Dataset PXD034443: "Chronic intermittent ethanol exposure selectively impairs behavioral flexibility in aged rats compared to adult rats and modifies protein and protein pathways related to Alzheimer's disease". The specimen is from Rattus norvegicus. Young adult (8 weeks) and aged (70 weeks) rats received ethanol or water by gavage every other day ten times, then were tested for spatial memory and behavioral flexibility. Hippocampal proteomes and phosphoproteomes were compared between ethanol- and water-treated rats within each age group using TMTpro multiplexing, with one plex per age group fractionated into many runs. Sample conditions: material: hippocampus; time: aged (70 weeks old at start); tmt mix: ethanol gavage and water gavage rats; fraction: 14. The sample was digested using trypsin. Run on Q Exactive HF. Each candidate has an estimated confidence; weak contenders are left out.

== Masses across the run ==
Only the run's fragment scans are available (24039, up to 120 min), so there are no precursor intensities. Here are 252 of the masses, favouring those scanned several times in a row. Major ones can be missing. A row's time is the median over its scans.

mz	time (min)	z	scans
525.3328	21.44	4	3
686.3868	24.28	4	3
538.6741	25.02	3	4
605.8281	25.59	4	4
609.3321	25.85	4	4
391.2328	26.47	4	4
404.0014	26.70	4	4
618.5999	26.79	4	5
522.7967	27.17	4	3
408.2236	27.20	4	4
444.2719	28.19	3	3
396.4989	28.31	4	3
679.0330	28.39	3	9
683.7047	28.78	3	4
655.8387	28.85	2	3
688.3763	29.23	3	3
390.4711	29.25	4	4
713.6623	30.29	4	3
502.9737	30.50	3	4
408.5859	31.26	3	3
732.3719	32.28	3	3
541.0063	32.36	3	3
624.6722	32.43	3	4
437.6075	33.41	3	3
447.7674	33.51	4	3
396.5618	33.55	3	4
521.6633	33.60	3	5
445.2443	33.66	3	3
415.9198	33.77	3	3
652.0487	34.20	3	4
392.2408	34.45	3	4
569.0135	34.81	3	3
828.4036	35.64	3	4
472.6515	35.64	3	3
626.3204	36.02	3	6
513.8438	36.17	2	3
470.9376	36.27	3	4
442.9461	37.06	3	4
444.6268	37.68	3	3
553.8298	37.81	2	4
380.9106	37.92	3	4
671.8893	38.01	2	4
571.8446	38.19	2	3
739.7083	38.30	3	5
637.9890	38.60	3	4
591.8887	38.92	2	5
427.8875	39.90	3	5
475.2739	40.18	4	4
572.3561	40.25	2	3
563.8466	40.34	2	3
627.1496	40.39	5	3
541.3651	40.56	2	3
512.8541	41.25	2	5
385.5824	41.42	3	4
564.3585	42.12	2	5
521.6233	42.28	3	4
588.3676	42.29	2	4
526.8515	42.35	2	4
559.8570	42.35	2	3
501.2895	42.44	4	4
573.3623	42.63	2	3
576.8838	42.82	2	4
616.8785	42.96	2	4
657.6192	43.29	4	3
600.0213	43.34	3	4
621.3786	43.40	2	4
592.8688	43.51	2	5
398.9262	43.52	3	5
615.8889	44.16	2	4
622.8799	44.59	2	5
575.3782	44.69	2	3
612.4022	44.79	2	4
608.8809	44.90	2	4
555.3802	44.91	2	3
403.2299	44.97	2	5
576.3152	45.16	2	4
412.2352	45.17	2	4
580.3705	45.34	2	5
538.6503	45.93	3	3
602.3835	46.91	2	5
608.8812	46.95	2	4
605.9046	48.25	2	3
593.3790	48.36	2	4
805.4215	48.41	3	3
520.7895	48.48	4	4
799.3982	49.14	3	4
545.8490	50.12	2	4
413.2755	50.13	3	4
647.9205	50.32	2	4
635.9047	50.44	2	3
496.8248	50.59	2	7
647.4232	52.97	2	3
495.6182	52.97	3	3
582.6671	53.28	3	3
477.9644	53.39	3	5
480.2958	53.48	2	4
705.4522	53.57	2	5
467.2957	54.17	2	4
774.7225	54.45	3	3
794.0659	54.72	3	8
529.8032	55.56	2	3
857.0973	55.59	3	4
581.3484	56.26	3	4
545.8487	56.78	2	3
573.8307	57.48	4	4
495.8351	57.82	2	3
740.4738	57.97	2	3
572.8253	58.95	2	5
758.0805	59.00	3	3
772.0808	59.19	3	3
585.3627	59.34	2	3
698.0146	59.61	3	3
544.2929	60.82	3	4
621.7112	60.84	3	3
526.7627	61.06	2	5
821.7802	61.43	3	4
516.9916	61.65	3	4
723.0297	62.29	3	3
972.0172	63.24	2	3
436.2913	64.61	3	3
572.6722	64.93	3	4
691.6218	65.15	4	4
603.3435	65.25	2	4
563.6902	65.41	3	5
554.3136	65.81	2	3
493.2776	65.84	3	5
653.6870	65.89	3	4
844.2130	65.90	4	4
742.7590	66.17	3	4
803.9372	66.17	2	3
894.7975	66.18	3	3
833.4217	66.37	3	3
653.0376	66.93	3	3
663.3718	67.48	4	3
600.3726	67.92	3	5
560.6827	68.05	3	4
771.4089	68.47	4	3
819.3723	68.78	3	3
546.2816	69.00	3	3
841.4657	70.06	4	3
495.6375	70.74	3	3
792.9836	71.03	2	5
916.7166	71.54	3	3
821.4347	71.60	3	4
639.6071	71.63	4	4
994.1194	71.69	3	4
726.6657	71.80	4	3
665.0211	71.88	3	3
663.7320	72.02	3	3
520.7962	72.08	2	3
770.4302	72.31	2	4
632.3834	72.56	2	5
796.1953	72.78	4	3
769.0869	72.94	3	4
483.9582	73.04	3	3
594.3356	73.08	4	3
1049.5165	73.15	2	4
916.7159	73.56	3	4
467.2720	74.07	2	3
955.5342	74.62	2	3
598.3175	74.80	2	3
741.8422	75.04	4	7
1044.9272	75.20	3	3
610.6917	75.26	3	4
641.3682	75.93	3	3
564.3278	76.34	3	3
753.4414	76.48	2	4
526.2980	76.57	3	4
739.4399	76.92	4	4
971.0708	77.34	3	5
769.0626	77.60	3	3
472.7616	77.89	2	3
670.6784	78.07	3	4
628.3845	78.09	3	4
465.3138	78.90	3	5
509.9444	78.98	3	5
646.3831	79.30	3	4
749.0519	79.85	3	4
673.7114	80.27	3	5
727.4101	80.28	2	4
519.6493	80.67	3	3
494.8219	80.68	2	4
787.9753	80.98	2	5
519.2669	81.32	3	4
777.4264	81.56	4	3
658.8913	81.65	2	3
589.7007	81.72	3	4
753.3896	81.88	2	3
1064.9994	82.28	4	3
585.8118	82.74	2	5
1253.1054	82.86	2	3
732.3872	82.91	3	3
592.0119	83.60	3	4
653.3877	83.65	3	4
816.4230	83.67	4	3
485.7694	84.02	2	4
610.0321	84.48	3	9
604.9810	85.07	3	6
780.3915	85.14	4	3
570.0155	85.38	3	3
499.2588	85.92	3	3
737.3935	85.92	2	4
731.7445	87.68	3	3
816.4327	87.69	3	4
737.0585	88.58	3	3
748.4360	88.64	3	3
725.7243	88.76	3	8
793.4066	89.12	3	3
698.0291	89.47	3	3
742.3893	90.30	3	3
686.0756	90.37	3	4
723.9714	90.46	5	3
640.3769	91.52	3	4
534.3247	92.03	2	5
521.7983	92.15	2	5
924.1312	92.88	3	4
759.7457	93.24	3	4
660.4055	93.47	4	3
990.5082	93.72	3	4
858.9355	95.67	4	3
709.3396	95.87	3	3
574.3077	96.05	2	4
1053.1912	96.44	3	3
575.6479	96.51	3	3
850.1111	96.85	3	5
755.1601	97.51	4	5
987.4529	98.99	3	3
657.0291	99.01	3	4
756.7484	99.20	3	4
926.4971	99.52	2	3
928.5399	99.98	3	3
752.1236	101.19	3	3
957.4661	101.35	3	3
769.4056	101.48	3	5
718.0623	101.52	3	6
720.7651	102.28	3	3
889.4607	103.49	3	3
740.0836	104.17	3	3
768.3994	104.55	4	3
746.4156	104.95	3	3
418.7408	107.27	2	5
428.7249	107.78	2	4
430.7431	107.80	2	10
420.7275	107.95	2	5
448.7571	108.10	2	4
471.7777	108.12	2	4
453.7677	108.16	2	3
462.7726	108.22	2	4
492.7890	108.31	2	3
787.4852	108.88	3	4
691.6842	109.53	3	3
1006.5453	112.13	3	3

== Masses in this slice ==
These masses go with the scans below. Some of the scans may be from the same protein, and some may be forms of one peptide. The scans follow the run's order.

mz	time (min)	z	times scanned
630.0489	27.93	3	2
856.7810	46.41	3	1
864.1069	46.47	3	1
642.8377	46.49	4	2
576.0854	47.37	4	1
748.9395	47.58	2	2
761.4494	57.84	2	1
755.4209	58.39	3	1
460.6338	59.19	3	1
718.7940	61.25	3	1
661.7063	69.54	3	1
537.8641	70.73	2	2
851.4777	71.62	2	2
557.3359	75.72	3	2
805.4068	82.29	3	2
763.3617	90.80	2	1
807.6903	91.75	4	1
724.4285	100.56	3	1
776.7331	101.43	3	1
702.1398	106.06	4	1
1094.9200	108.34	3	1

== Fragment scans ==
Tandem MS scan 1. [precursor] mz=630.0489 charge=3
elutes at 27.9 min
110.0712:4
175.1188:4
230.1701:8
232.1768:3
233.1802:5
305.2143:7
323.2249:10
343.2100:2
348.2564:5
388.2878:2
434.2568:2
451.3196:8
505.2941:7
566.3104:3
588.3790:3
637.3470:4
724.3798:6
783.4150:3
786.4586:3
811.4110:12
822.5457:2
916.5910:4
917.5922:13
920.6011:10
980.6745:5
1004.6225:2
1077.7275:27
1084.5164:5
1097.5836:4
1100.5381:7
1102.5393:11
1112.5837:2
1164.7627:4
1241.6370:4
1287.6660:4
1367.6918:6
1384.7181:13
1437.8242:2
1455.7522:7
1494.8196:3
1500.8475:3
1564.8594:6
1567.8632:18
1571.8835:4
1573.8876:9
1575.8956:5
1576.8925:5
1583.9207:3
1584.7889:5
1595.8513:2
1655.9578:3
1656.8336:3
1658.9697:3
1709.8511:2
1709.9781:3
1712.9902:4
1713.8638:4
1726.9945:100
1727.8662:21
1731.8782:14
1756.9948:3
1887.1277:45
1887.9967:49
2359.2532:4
Peaks accounted for: [(451.3196, "y1"), (980.6745, "y3"), (1077.7275, "y4"), (1164.7627, "y5"), (566.3104, "b3"), (637.3470, "b4"), (724.3798, "b5"), (811.4110, "b6"), (1437.8242, "b9"), (783.4150, "a6"), (305.2143, "tag ion")]
Match: [TMTpro]-SSSASSPPK[TMTpro]K[TMTpro]
Certainty: 90%
Runners-up: none
Protein: Methyl-CpG-binding protein 2 (Mecp2, Q00566)

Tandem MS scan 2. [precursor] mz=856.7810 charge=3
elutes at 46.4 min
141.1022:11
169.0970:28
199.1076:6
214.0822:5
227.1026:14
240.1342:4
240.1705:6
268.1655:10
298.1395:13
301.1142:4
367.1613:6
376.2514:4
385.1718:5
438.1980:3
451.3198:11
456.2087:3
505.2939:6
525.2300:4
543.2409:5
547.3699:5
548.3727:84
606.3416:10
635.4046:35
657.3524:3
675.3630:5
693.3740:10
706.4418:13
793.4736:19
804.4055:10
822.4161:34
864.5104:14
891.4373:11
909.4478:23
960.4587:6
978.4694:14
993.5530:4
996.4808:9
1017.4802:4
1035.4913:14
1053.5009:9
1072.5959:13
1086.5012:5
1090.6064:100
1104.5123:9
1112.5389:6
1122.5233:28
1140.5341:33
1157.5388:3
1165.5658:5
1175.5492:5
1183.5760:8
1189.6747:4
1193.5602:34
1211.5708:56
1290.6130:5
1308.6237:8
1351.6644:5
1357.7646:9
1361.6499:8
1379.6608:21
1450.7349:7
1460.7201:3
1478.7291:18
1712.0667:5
Peaks accounted for: [(451.3198, "y1"), (548.3727, "y2"), (635.4046, "y3"), (706.4418, "y4"), (793.4736, "y5"), (864.5104, "y6"), (993.5530, "y7"), (1090.6064, "y8"), (1189.6747, "y9"), (1357.7646, "y11"), (376.2514, "b1"), (505.2939, "b2"), (606.3416, "b3"), (693.3740, "b4"), (822.4161, "b5"), (909.4478, "b6"), (996.4808, "b7"), (1053.5009, "b8"), (1140.5341, "b9"), (1211.5708, "b10"), (1308.6237, "b11"), (1379.6608, "b12"), (1478.7291, "b13"), (1072.5959, "y8-18"), (675.3630, "b4-18"), (804.4055, "b5-18"), (891.4373, "b6-18"), (978.4694, "b7-18"), (1035.4913, "b8-18"), (1122.5233, "b9-18"), (1193.5602, "b10-18"), (1290.6130, "b11-18"), (1361.6499, "b12-18"), (1460.7201, "b13-18"), (1112.5389, "a9"), (1183.5760, "a10"), (1351.6644, "a12"), (1450.7349, "a13"), (141.1022, "AP-28 internal"), (169.0970, "AP internal"), (199.1076, "PE-28 internal"), (227.1026, "PE internal"), (240.1342, "APA internal"), (268.1655, "PAV internal"), (298.1395, "PEA internal"), (385.1718, "PEAS internal"), (456.2087, "PEASA internal"), (543.2409, "PEASAS internal")]
Match: [TMTpro]-AETSESSGSAPAVPEASASPK[TMTpro]
Certainty: 99%
Runners-up: none
Protein: Methyl-CpG-binding protein 2 (Mecp2, Q00566)

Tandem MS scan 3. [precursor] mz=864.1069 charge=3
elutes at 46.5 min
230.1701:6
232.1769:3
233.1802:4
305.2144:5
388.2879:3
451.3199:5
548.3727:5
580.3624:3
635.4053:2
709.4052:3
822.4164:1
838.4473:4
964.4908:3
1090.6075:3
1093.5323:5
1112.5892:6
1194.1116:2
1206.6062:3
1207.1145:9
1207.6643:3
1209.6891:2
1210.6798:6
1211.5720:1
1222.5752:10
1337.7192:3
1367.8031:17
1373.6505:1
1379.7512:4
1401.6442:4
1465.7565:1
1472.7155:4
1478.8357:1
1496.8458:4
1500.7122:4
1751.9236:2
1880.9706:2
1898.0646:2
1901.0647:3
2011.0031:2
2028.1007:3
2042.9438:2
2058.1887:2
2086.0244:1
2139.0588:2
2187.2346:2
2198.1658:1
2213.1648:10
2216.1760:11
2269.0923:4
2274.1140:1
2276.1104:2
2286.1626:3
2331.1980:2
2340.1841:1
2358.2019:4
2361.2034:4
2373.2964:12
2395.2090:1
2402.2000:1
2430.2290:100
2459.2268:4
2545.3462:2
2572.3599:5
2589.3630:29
Peaks accounted for: none
Match: no confident match

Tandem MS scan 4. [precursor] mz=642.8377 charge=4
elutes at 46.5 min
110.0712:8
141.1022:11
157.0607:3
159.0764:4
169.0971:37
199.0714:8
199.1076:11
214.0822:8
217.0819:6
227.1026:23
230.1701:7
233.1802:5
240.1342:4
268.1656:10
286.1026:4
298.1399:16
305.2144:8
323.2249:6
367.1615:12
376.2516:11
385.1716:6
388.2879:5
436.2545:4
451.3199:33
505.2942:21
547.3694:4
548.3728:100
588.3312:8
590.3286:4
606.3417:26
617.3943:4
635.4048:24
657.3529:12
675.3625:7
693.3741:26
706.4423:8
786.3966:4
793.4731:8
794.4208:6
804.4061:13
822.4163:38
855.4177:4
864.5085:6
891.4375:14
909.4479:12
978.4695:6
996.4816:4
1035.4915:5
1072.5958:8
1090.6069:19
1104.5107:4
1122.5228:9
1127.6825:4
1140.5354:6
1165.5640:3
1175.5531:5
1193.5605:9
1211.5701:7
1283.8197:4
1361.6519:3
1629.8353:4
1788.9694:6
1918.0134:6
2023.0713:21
The same neutral mass as scan 2, at another charge and at about the same time. Recurring here: that scan's b10, y1, y2, y3, y4, y5, y6 and y8.
Peaks accounted for: [(451.3199, "y1"), (548.3728, "y2"), (635.4048, "y3"), (706.4423, "y4"), (793.4731, "y5"), (864.5085, "y6"), (1090.6069, "y8"), (376.2516, "b1"), (505.2942, "b2"), (606.3417, "b3"), (693.3741, "b4"), (822.4163, "b5"), (909.4479, "b6"), (996.4816, "b7"), (1140.5354, "b9"), (1211.5701, "b10"), (617.3943, "y3-18"), (1072.5958, "y8-18"), (588.3312, "b3-18"), (675.3625, "b4-18"), (804.4061, "b5-18"), (891.4375, "b6-18"), (978.4695, "b7-18"), (1035.4915, "b8-18"), (1122.5228, "b9-18"), (1193.5605, "b10-18"), (1361.6519, "b12-18"), (794.4208, "a5"), (141.1022, "AP-28 internal"), (159.0764, "SA internal"), (169.0971, "AP internal"), (199.0714, "SE-18 internal"), (199.1076, "PE-28 internal"), (217.0819, "SE internal"), (227.1026, "PE internal"), (240.1342, "APA internal"), (268.1656, "PAV internal"), (298.1399, "PEA internal"), (385.1716, "PEAS internal"), (305.2144, "tag ion")]
Match: [TMTpro]-AETSESSGSAPAVPEASASPK[TMTpro]
Certainty: 99%
Runners-up: none
Protein: Methyl-CpG-binding protein 2 (Mecp2, Q00566)

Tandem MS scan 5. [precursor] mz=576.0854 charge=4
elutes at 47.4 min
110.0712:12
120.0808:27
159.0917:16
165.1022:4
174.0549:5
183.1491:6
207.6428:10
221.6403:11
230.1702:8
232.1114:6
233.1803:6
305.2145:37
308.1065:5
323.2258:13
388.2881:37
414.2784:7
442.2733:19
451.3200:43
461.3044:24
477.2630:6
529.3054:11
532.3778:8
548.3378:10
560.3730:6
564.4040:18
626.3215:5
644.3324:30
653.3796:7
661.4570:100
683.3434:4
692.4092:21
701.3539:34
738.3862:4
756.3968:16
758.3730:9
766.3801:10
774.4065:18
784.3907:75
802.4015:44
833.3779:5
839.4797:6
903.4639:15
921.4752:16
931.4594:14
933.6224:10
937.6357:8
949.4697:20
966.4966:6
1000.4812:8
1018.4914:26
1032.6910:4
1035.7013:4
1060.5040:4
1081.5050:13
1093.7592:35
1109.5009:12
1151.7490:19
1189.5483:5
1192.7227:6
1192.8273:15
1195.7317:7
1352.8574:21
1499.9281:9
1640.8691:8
Peaks accounted for: [(451.3200, "y1"), (564.4040, "y2"), (661.4570, "y3"), (1093.7592, "y4"), (1192.8273, "y5"), (1352.8574, "y6"), (1499.9281, "y7"), (442.2733, "b1"), (221.6403, "b1^2"), (529.3054, "b2"), (644.3324, "b3"), (701.3539, "b4"), (802.4015, "b5"), (949.4697, "b6"), (1109.5009, "b7"), (1640.8691, "b9"), (626.3215, "b3-18"), (683.3434, "b4-18"), (784.3907, "b5-18"), (931.4594, "b6-18"), (414.2784, "a1"), (774.4065, "a5"), (921.4752, "a6"), (1081.5050, "a7"), (308.1065, "FC[Carbamidomethyl] internal"), (532.3778, "VK[TMTpro] internal"), (692.4092, "C[Carbamidomethyl]VK[TMTpro] internal"), (839.4797, "FC[Carbamidomethyl]VK[TMTpro] internal"), (110.0712, "Imm-H"), (120.0808, "Imm-F"), (305.2145, "tag ion")]
Match: [TMTpro]-HSDGTFC[Carbamidomethyl]VK[TMTpro]PLK[TMTpro]
Certainty: 99%
Runners-up: none
Protein: E3 ubiquitin-protein ligase (Rnf157, A0ABK0L981)

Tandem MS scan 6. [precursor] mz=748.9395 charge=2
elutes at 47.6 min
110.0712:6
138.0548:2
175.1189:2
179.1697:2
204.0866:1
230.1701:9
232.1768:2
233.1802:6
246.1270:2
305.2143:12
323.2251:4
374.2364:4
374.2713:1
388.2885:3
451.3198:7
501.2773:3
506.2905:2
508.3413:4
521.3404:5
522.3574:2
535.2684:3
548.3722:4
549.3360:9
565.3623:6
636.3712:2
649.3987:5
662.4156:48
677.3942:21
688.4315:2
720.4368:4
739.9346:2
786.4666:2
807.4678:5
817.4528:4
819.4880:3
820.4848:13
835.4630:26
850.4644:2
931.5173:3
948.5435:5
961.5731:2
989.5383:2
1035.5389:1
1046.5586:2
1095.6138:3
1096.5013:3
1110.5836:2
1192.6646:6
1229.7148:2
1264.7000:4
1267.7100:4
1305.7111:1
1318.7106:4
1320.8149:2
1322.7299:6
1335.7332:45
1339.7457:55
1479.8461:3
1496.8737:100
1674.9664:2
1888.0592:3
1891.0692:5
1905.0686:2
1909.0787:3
Peaks accounted for: [(451.3198, "y1"), (508.3413, "y2"), (565.3623, "y3"), (662.4156, "y4"), (820.4848, "y6"), (948.5435, "y7"), (1095.6138, "y8"), (549.3360, "b2"), (677.3942, "b3"), (835.4630, "b5"), (989.5383, "b7"), (1046.5586, "b8"), (931.5173, "y7-17"), (817.4528, "b5-18"), (374.2713, "a1"), (521.3404, "a2"), (649.3987, "a3"), (807.4678, "a5"), (739.9346, "precursor-18^2"), (1496.8737, "precursor"), (305.2143, "tag ion")]
Match: [TMTpro]-PFQASPGGK[TMTpro]
Certainty: 99%
Runners-up: none
Protein: Methyl-CpG-binding protein 2 (Mecp2, Q00566)

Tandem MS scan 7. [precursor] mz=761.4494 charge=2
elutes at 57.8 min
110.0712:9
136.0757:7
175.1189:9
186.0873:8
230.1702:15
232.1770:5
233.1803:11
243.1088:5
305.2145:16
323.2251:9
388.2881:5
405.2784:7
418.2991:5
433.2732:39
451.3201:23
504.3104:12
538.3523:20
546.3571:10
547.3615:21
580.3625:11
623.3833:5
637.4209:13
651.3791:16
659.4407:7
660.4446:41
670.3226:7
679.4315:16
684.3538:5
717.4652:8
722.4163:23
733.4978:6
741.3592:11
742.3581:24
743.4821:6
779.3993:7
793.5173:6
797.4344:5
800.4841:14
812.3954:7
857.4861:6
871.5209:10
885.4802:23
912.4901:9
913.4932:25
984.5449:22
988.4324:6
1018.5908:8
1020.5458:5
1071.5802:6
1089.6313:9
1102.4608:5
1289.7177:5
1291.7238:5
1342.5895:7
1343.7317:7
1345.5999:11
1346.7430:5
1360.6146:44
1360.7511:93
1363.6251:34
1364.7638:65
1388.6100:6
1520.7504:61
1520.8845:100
Peaks accounted for: [(451.3201, "y1"), (538.3523, "y2"), (637.4209, "y3"), (800.4841, "y4"), (871.5209, "y5"), (1018.5908, "y6"), (1089.6313, "y7"), (433.2732, "b1"), (504.3104, "b2"), (651.3791, "b3"), (722.4163, "b4"), (885.4802, "b5"), (984.5449, "b6"), (1071.5802, "b7"), (405.2784, "a1"), (623.3833, "a3"), (857.4861, "a5"), (136.0757, "Imm-Y"), (305.2145, "tag ion")]
Match: [TMTpro]-QAFAYVSK[TMTpro]
Certainty: 99%
Runners-up: none
Protein: m-AAA protease-interacting protein 1, mitochondrial (Maip1, Q6AY04)

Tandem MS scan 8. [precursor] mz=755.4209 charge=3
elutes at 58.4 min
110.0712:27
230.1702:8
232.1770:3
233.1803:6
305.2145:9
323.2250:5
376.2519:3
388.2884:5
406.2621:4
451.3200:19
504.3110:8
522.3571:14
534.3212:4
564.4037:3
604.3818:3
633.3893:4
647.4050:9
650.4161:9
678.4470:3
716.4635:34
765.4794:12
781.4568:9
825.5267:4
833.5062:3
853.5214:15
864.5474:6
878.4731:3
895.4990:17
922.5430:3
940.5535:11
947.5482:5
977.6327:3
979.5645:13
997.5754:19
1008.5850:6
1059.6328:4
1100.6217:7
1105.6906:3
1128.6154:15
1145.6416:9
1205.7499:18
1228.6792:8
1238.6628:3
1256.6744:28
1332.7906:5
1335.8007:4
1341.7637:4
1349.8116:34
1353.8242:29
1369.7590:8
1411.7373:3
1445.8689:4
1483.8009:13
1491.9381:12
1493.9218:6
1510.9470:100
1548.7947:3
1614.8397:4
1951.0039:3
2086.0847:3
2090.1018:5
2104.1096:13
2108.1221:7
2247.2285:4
Peaks accounted for: [(451.3200, "y1"), (522.3571, "y2"), (650.4161, "y3"), (781.4568, "y4"), (895.4990, "y5"), (1008.5850, "y6"), (1411.7373, "y10"), (1548.7947, "y11"), (376.2519, "b1"), (504.3110, "b3"), (716.4635, "b5"), (853.5214, "b6"), (940.5535, "b7"), (997.5754, "b8"), (1128.6154, "b9"), (1256.6744, "b10"), (1369.7590, "b11"), (1483.8009, "b12"), (1614.8397, "b13"), (633.3893, "y3-17"), (878.4731, "y5-17"), (922.5430, "b7-18"), (979.5645, "b8-18"), (1238.6628, "b10-18"), (825.5267, "a6"), (1100.6217, "a9"), (1228.6792, "a10"), (1341.7637, "a11"), (110.0712, "Imm-H"), (305.2145, "tag ion")]
Match: [TMTpro]-AGAVLHSGMQINMQAK[TMTpro]
Certainty: 99%
Runners-up: none
Protein: Mitogen-activated protein kinase kinase kinase 20 (Map3k20, A0A8I5Y262)
Probable second peptide in the scan: [TMTpro]-TQLVSNLK[TMTpro] (2+, m/z 755.98): b2 534.3212, y2 564.4037, b3 647.4050, y3 678.4470, y4 765.4794, b5 833.5062, y5 864.5474, b6 947.5482, y6 977.6327, y7 1105.6906

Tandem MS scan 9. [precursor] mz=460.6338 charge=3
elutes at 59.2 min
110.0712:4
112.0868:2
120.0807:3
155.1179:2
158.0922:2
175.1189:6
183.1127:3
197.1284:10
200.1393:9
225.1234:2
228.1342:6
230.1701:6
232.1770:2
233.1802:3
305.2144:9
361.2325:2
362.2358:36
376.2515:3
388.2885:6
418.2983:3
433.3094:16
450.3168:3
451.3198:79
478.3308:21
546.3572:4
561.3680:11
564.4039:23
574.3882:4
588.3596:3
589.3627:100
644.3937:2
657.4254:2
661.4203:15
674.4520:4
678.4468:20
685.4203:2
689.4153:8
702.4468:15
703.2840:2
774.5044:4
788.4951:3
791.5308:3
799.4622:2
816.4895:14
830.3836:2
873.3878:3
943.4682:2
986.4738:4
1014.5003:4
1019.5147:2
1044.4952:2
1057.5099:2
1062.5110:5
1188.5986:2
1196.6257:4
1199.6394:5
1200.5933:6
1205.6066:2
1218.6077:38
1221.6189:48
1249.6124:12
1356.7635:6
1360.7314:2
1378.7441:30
Peaks accounted for: [(451.3198, "y1"), (564.4039, "y2"), (678.4468, "y3"), (791.5308, "y4"), (362.2358, "b1"), (589.3627, "b3"), (702.4468, "b4"), (816.4895, "b5"), (661.4203, "y3-17"), (774.5044, "y4-17"), (685.4203, "b4-17"), (799.4622, "b5-17"), (433.3094, "a2"), (561.3680, "a3"), (674.4520, "a4"), (788.4951, "a5"), (200.1393, "VQ-28 internal"), (228.1342, "VQ internal"), (305.2144, "tag ion")]
Match: [TMTpro]-GVQINIK[TMTpro]
Certainty: 98%
Runners-up: none
Protein: Tyrosine-protein kinase Mer (Mertk, P57097)

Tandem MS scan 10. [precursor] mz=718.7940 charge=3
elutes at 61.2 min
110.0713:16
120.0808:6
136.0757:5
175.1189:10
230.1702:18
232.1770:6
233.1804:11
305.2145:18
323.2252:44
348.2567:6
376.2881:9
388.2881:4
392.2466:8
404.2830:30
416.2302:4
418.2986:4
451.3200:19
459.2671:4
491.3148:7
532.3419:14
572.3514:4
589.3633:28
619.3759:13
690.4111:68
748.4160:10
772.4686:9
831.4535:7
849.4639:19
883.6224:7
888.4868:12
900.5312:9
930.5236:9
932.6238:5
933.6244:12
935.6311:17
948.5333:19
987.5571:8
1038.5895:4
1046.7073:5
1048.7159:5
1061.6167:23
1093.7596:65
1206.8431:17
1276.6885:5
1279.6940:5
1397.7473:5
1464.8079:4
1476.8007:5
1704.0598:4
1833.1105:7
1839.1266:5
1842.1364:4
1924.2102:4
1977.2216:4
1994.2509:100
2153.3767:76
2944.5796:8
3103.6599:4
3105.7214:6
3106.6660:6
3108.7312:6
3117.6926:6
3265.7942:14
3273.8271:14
Peaks accounted for: [(451.3200, "y1"), (883.6224, "y2"), (1093.7596, "y4"), (1206.8431, "y5"), (392.2466, "b1"), (491.3148, "b2"), (619.3759, "b3"), (748.4160, "b4"), (849.4639, "b5"), (948.5333, "b6"), (1061.6167, "b7"), (1704.0598, "b10"), (831.4535, "b5-18"), (930.5236, "b6-18"), (305.2145, "tag ion")]
Match: [TMTpro]-SVQETVLPIK[TMTpro]K[TMTpro]
Certainty: 99%
Runners-up: none
Protein: Methyl-CpG-binding protein 2 (Mecp2, Q00566)

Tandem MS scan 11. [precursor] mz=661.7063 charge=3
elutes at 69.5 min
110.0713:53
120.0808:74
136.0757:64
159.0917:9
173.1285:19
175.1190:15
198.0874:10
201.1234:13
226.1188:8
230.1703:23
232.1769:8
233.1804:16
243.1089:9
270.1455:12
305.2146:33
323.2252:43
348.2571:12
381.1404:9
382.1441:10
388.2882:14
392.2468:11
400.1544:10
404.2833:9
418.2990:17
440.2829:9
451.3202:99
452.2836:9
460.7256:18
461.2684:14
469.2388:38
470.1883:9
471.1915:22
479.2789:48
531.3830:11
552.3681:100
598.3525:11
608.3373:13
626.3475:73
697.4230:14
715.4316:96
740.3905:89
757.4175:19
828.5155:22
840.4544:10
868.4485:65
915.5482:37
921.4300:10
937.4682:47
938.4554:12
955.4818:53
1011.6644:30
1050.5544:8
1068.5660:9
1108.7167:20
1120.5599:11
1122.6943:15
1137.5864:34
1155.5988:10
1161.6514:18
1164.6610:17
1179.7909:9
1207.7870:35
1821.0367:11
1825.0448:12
Peaks accounted for: [(451.3202, "y1"), (552.3681, "y2"), (715.4316, "y3"), (828.5155, "y4"), (915.5482, "y5"), (392.2468, "b1"), (479.2789, "b2"), (626.3475, "b3"), (740.3905, "b4"), (868.4485, "b5"), (955.4818, "b6"), (1068.5660, "b7"), (1155.5988, "b8"), (697.4230, "y3-18"), (461.2684, "b2-18"), (608.3373, "b3-18"), (937.4682, "b6-18"), (938.4554, "b6-17"), (1050.5544, "b7-18"), (1137.5864, "b8-18"), (598.3525, "a3"), (840.4544, "a5"), (173.1285, "SL-28 internal"), (201.1234, "SL internal"), (243.1089, "NQ internal"), (120.0808, "Imm-F"), (136.0757, "Imm-Y"), (305.2146, "tag ion")]
Match: [TMTpro]-SSFNQSLSLYTK[TMTpro]
Certainty: 99%
Runners-up: none
Protein: Arginyl-tRNA--protein transferase 1 (Ate1, A0A8I6AL43)

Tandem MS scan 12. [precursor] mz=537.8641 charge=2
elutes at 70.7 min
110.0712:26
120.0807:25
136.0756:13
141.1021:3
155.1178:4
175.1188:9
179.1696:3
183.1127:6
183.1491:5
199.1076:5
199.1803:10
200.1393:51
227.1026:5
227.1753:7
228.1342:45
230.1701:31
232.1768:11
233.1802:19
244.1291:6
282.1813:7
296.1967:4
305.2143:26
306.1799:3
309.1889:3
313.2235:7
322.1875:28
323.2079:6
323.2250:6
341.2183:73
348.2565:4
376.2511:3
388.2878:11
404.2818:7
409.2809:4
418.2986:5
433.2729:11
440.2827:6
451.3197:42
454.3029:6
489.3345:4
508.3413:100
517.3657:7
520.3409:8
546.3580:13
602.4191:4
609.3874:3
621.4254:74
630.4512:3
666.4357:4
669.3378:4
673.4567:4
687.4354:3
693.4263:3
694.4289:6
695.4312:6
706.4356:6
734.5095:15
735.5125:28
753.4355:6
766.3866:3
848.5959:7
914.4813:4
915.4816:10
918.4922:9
Peaks accounted for: [(451.3197, "y1"), (508.3413, "y2"), (621.4254, "y3"), (734.5095, "y4"), (228.1342, "b2"), (341.2183, "b3"), (454.3029, "b4"), (323.2079, "b3-18"), (200.1393, "a2"), (313.2235, "a3"), (199.1803, "LL-28 internal"), (227.1753, "LL internal"), (305.2143, "tag ion")]
Match: NLLLLGK[TMTpro]
Certainty: 85%
Runners-up: NLLILGK[TMTpro] [10%]
Mass alone cannot separate the I and L versions.
Protein: Tyrosine-protein kinase Mer (Mertk, P57097) (or a close relative)

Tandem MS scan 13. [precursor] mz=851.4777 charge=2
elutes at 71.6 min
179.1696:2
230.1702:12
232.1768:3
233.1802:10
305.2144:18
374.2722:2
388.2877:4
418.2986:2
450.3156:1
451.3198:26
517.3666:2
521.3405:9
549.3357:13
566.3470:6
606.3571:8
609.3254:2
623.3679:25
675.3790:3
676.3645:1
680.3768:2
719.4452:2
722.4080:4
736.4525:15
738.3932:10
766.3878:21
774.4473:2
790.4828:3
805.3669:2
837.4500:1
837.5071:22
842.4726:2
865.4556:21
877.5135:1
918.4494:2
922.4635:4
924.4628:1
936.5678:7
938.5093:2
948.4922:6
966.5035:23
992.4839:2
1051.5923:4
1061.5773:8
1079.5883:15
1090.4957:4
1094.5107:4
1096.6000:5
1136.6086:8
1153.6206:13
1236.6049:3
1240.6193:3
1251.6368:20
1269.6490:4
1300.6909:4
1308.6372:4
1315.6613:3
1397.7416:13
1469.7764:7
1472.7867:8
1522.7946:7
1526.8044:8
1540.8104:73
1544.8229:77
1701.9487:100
Peaks accounted for: [(451.3198, "y1"), (566.3470, "y2"), (623.3679, "y3"), (736.4525, "y4"), (837.5071, "y5"), (936.5678, "y6"), (1096.6000, "y7"), (1153.6206, "y8"), (1300.6909, "y9"), (549.3357, "b2"), (606.3571, "b3"), (766.3878, "b4"), (865.4556, "b5"), (966.5035, "b6"), (1079.5883, "b7"), (1136.6086, "b8"), (1251.6368, "b9"), (948.4922, "b6-18"), (1061.5773, "b7-18"), (374.2722, "a1"), (521.3405, "a2"), (738.3932, "a4"), (938.5093, "a6"), (1051.5923, "a7"), (842.4726, "precursor-18^2"), (1701.9487, "precursor"), (305.2144, "tag ion")]
Match: [TMTpro]-PFGC[Carbamidomethyl]VTLGDK[TMTpro]
Certainty: 99%
Runners-up: none
Protein: CaM kinase-like vesicle-associated protein (Camkv, Q63092)

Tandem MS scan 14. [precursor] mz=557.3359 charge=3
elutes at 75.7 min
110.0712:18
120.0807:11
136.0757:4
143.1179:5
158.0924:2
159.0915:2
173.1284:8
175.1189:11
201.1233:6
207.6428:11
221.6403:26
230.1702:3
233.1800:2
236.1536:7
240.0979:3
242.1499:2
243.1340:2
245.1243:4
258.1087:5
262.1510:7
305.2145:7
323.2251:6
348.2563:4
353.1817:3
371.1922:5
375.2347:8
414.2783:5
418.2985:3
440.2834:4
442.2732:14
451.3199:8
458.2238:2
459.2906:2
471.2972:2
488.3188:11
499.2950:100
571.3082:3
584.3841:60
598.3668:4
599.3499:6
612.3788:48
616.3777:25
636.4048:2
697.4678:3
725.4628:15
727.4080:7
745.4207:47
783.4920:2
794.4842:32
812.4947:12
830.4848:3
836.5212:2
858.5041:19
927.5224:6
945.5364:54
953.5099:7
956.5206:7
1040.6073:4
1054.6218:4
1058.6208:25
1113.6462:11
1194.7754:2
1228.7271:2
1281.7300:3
Peaks accounted for: [(175.1189, "y1"), (262.1510, "y2"), (375.2347, "y3"), (488.3188, "y4"), (616.3777, "y5"), (745.4207, "y6"), (858.5041, "y7"), (945.5364, "y8"), (1058.6208, "y9"), (1228.7271, "y11"), (442.2732, "b1"), (221.6403, "b1^2"), (499.2950, "b2"), (612.3788, "b3"), (725.4628, "b4"), (812.4947, "b5"), (1054.6218, "b7"), (158.0924, "y1-17"), (245.1243, "y2-17"), (598.3668, "y5-18"), (599.3499, "y5-17"), (727.4080, "y6-18"), (927.5224, "y8-18"), (1040.6073, "y9-18"), (794.4842, "b5-18"), (414.2783, "a1"), (471.2972, "a2"), (584.3841, "a3"), (697.4678, "a4"), (173.1284, "LS-28 internal"), (201.1233, "LS internal"), (240.0979, "EQ-18 internal"), (242.1499, "QL internal"), (243.1340, "IE internal"), (258.1087, "EQ internal"), (353.1817, "IEQ-18 internal"), (371.1922, "IEQ internal"), (458.2238, "SIEQ internal"), (110.0712, "Imm-H"), (305.2145, "tag ion")]
Match: [TMTpro]-HGILSIEQLISR
Certainty: 99%
Runners-up: none
Protein: G protein-coupled receptor 89 (Predicted), isoform CRA_b (Gpr89b, A6K3A0)

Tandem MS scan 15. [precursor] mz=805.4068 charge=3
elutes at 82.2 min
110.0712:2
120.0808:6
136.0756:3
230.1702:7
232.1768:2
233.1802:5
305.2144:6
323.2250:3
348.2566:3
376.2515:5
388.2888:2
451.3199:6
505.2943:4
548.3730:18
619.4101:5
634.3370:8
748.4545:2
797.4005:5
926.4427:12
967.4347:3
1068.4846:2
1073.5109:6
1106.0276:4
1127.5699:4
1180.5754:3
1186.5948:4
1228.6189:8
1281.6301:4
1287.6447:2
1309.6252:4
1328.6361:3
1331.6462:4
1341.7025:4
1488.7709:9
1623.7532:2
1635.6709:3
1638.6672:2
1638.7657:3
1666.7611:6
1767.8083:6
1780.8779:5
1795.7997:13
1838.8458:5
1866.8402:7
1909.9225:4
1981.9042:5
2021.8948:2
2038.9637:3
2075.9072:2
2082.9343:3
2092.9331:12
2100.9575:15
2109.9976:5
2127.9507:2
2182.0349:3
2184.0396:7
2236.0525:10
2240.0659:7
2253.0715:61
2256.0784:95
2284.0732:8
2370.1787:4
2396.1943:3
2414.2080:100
Peaks accounted for: [(451.3199, "y1"), (548.3730, "y2"), (619.4101, "y3"), (748.4545, "y4"), (1127.5699, "y7"), (1228.6189, "y8"), (1341.7025, "y9"), (1488.7709, "y10"), (1780.8779, "y12"), (1909.9225, "y13"), (2038.9637, "y14"), (376.2515, "b1"), (505.2943, "b2"), (634.3370, "b3"), (797.4005, "b4"), (926.4427, "b5"), (1073.5109, "b6"), (1186.5948, "b7"), (1287.6447, "b8"), (1666.7611, "b11"), (1795.7997, "b12"), (1866.8402, "b13"), (348.2566, "a1"), (1638.7657, "a11"), (1767.8083, "a12"), (1838.8458, "a13"), (2414.2080, "precursor"), (120.0808, "Imm-F"), (136.0756, "Imm-Y"), (305.2144, "tag ion")]
Match: [TMTpro]-AEEYEFLTPMEEAPK[TMTpro] and a sodium ion in place of a proton (+21.982 Da), position not fixed by the fragments
Certainty: 90%
Runners-up: none
Protein: Rho GDP-dissociation inhibitor 1 (Arhgdia, Q5XI73)

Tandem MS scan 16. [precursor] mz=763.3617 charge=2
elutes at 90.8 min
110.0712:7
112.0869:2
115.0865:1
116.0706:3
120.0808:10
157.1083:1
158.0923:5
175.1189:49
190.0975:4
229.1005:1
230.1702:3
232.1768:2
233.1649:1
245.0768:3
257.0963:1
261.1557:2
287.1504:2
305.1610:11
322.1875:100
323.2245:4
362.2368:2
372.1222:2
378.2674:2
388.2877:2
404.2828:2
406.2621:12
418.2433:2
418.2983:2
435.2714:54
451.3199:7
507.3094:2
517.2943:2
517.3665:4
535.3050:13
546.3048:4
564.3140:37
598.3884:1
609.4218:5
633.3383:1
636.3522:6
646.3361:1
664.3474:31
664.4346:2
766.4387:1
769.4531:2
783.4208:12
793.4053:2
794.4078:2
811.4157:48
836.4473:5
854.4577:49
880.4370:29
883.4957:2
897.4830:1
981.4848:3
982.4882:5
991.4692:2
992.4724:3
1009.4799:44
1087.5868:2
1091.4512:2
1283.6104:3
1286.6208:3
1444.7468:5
Peaks accounted for: [(175.1189, "y1"), (322.1875, "y2"), (435.2714, "y3"), (564.3140, "y4"), (406.2621, "b1"), (535.3050, "b2"), (664.3474, "b3"), (811.4157, "b4"), (1091.4512, "b6"), (157.1083, "y1-18"), (158.0923, "y1-17"), (305.1610, "y2-17"), (418.2433, "y3-17"), (546.3048, "y4-18"), (517.2943, "b2-18"), (646.3361, "b3-18"), (793.4053, "b4-18"), (378.2674, "a1"), (507.3094, "a2"), (636.3522, "a3"), (783.4208, "a4"), (112.0869, "Imm-R-17"), (120.0808, "Imm-F"), (794.4078, "b4-18 M+1")]
Match: [TMTpro]-TEEFC[Trioxidation]EIFR
Certainty: 90%
Runners-up: none
Protein: CaM kinase-like vesicle-associated protein (Camkv, Q63092)

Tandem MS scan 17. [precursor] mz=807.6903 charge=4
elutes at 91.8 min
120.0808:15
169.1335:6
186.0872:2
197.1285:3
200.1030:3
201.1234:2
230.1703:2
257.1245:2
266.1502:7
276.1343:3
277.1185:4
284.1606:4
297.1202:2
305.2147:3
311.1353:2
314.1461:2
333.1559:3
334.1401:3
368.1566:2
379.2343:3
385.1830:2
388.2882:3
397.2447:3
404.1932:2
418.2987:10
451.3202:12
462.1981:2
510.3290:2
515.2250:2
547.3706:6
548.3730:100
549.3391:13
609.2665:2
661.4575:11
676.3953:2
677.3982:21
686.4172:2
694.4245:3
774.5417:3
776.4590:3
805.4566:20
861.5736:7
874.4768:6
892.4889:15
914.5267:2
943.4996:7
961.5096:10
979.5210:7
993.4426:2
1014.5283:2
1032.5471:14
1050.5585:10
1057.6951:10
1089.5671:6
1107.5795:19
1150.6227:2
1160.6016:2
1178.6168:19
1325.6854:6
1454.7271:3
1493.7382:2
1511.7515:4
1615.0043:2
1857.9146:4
Peaks accounted for: [(451.3202, "y1"), (548.3730, "y2"), (661.4575, "y3"), (774.5417, "y4"), (861.5736, "y5"), (1057.6951, "y7"), (418.2987, "b1"), (549.3391, "b2"), (677.3982, "b3"), (805.4566, "b4"), (892.4889, "b5"), (979.5210, "b6"), (1050.5585, "b7"), (1107.5795, "b8"), (1178.6168, "b9"), (1325.6854, "b10"), (1454.7271, "b11"), (1511.7515, "b12"), (1857.9146, "b15"), (776.4590, "y12-18^2"), (874.4768, "b5-18"), (961.5096, "b6-18"), (1032.5471, "b7-18"), (1089.5671, "b8-18"), (1160.6016, "b9-18"), (1493.7382, "b12-18"), (1150.6227, "a9"), (169.1335, "PV-28 internal"), (186.0872, "QG internal"), (197.1285, "PV internal"), (200.1030, "QA internal"), (201.1234, "SL internal"), (257.1245, "QQ internal"), (266.1502, "PVS-18 internal"), (276.1343, "FQ internal"), (277.1185, "FE internal"), (284.1606, "PVS internal"), (314.1461, "QGQ internal"), (333.1559, "GFQ internal"), (334.1401, "FEG internal"), (385.1830, "QAQG internal"), (397.2447, "PVSL internal"), (404.1932, "GFQA internal"), (462.1981, "EGFQ internal"), (510.3290, "PVSLL internal"), (120.0808, "Imm-F"), (305.2147, "tag ion")]
Match: [TMTpro]-LMQQSSAGAFEGFQAQGQPVSLLPK[TMTpro]
Certainty: 99%
Runners-up: none
Protein: Arginyl-tRNA--protein transferase 1 (Ate1, A0A8I6AL43)

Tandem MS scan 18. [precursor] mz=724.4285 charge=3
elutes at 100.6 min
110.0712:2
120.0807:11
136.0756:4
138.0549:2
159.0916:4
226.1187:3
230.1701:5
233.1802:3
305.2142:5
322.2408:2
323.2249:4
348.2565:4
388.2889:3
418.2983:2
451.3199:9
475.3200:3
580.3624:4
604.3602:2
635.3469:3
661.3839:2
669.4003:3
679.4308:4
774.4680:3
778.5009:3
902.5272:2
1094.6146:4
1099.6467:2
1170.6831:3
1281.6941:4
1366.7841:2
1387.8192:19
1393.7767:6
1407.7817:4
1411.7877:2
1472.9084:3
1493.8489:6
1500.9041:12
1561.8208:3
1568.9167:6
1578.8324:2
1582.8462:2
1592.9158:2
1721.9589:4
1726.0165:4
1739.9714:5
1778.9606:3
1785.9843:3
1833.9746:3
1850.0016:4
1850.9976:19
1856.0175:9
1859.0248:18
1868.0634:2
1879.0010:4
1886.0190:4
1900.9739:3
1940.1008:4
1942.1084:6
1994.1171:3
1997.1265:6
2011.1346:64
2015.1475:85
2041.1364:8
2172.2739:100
Peaks accounted for: none
Match: not identified

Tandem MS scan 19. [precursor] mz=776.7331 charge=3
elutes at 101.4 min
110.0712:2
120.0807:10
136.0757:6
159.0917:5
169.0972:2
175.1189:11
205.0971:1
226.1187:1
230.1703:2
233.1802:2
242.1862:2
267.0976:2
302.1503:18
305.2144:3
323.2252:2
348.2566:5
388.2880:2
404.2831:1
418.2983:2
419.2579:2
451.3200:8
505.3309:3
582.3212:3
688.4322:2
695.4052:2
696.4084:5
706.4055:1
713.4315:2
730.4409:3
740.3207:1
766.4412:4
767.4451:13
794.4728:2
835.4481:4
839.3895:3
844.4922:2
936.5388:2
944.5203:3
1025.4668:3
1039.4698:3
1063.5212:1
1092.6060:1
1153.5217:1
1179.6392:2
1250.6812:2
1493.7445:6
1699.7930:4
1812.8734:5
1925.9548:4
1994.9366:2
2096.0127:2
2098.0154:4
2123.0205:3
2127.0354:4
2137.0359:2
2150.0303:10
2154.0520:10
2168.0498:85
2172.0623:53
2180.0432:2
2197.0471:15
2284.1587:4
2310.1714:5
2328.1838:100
Peaks accounted for: none
Match: no confident match

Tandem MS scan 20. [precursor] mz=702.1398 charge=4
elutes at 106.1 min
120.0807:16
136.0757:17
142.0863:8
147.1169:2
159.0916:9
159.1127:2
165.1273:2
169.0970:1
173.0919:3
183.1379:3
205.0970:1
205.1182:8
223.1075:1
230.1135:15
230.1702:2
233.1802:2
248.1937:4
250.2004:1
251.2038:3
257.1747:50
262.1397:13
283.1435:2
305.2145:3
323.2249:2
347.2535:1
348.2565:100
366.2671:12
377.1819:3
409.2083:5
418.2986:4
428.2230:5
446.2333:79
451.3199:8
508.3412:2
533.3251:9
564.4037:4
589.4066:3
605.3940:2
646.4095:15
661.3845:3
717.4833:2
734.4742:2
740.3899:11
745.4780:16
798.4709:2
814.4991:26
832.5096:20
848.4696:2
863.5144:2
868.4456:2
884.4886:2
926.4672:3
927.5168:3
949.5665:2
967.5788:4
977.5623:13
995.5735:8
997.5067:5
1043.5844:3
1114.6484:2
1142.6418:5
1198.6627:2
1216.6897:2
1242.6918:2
Peaks accounted for: [(451.3199, "y1"), (564.4037, "y2"), (798.4709, "y4"), (927.5168, "y5"), (740.3899, "b4"), (926.4672, "b5"), (997.5067, "b6"), (734.4742, "y4-64"), (863.5144, "y5-64"), (136.0757, "Imm-Y"), (159.0916, "Imm-W"), (305.2145, "tag ion")]
Match: [TMTpro]-GYTNWAIGLSVADLIESM[Oxidation]LK[TMTpro]
Certainty: 90%
Runners-up: none
Protein: L-lactate dehydrogenase B chain (Ldhb, P42123)

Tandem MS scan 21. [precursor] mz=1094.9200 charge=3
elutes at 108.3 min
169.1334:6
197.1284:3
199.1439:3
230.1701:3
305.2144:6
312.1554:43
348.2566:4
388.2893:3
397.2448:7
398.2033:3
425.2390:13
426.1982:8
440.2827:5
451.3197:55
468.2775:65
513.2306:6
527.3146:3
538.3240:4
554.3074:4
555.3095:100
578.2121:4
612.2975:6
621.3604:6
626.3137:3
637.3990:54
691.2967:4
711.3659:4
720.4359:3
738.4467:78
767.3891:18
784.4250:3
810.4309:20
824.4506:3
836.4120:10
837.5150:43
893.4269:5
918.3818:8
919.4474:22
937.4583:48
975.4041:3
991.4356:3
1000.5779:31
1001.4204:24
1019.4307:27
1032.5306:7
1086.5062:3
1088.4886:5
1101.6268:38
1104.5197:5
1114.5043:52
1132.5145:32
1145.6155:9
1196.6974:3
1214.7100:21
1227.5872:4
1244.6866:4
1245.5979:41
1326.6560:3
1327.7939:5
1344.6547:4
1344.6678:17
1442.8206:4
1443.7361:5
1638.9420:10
Peaks accounted for: [(451.3197, "y1"), (637.3990, "y2"), (738.4467, "y3"), (837.5150, "y4"), (1000.5779, "y5"), (1101.6268, "y6"), (1214.7100, "y7"), (1327.7939, "y8"), (1442.8206, "y9"), (1638.9420, "y11"), (468.2775, "b1"), (555.3095, "b2"), (767.3891, "b4"), (918.3818, "b5"), (1019.4307, "b6"), (1132.5145, "b7"), (1245.5979, "b8"), (1344.6678, "b9"), (1443.7361, "b10"), (720.4359, "y3-18"), (1196.6974, "y7-18"), (1001.4204, "b6-18"), (1114.5043, "b7-18"), (1227.5872, "b8-18"), (1326.6560, "b9-18"), (440.2827, "a1"), (527.3146, "a2"), (991.4356, "a6"), (1104.5197, "a7"), (169.1334, "PV-28 internal"), (197.1284, "PV internal"), (199.1439, "VV internal"), (312.1554, "PVD internal"), (398.2033, "VSNP internal"), (425.2390, "PVDI internal"), (426.1982, "NPVD internal"), (538.3240, "PVDIL internal"), (578.2121, "PDC[Trioxidation]TI internal"), (691.2967, "PDC[Trioxidation]TII internal"), (305.2144, "tag ion")]
Match: [TMTpro]-YSPDC[Trioxidation]TIIVVSNPVDILTYVTWK[TMTpro]
Certainty: 90%
Runners-up: none
Protein: L-lactate dehydrogenase B chain (Ldhb, P42123)

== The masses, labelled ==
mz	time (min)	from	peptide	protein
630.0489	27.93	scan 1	[TMTpro]-SSSASSPPK[TMTpro]K[TMTpro]	Mecp2
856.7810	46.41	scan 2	[TMTpro]-AETSESSGSAPAVPEASASPK[TMTpro]	Mecp2
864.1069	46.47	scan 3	unlabelled	-
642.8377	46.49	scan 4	[TMTpro]-AETSESSGSAPAVPEASASPK[TMTpro]	Mecp2
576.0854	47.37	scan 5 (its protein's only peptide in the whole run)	[TMTpro]-HSDGTFC[Carbamidomethyl]VK[TMTpro]PLK[TMTpro]	Rnf157 (rests on one peptide)
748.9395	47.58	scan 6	[TMTpro]-PFQASPGGK[TMTpro]	Mecp2
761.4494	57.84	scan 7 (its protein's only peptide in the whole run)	[TMTpro]-QAFAYVSK[TMTpro]	Maip1 (rests on one peptide)
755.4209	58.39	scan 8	[TMTpro]-AGAVLHSGMQINMQAK[TMTpro]	Map3k20
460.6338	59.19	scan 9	[TMTpro]-GVQINIK[TMTpro]	Mertk
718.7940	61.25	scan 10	[TMTpro]-SVQETVLPIK[TMTpro]K[TMTpro]	Mecp2
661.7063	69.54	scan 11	[TMTpro]-SSFNQSLSLYTK[TMTpro]	Ate1
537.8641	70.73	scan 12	NLLLLGK[TMTpro]	Mertk (or a close relative)
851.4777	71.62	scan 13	[TMTpro]-PFGC[Carbamidomethyl]VTLGDK[TMTpro]	Camkv
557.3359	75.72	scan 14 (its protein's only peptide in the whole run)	[TMTpro]-HGILSIEQLISR	Gpr89b (rests on one peptide)
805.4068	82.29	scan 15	[TMTpro]-AEEYEFLTPMEEAPK[TMTpro], carrying a sodium ion in place of a proton (+21.982 Da) at an undetermined site	Arhgdia
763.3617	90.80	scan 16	[TMTpro]-TEEFC[Trioxidation]EIFR	Camkv
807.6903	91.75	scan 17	[TMTpro]-LMQQSSAGAFEGFQAQGQPVSLLPK[TMTpro]	Ate1
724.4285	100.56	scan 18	unlabelled	-
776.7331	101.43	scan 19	unlabelled	-
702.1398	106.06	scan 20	[TMTpro]-GYTNWAIGLSVADLIESM[Oxidation]LK[TMTpro]	Ldhb
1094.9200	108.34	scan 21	[TMTpro]-YSPDC[Trioxidation]TIIVVSNPVDILTYVTWK[TMTpro]	Ldhb

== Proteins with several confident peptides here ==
- Scans 1, 2, 4, 6 and 10: 4 peptides of Methyl-CpG-binding protein 2 (Mecp2, Q00566). These scans cover residues 62-82, 225-233, 295-305 and 355-364 of its 492 residues.
- Scans 9 and 12: 2 peptides of Tyrosine-protein kinase Mer (Mertk, P57097). These scans cover residues 270-276 and 580-586 of its 994 residues. 1 of the peptides could also come from a close relative.
- Scans 11 and 17: 2 peptides of Arginyl-tRNA--protein transferase 1 (Ate1, A0A8I6AL43). These scans cover residues 223-247 and 331-342 of its 563 residues.
- Scans 13 and 16: 2 peptides of CaM kinase-like vesicle-associated protein (Camkv, Q63092). These scans cover residues 2-11 and 32-40 of its 504 residues.
- Scans 20 and 21: 2 peptides of L-lactate dehydrogenase B chain (Ldhb, P42123). These scans cover residues 128-150 and 247-266 of its 334 residues.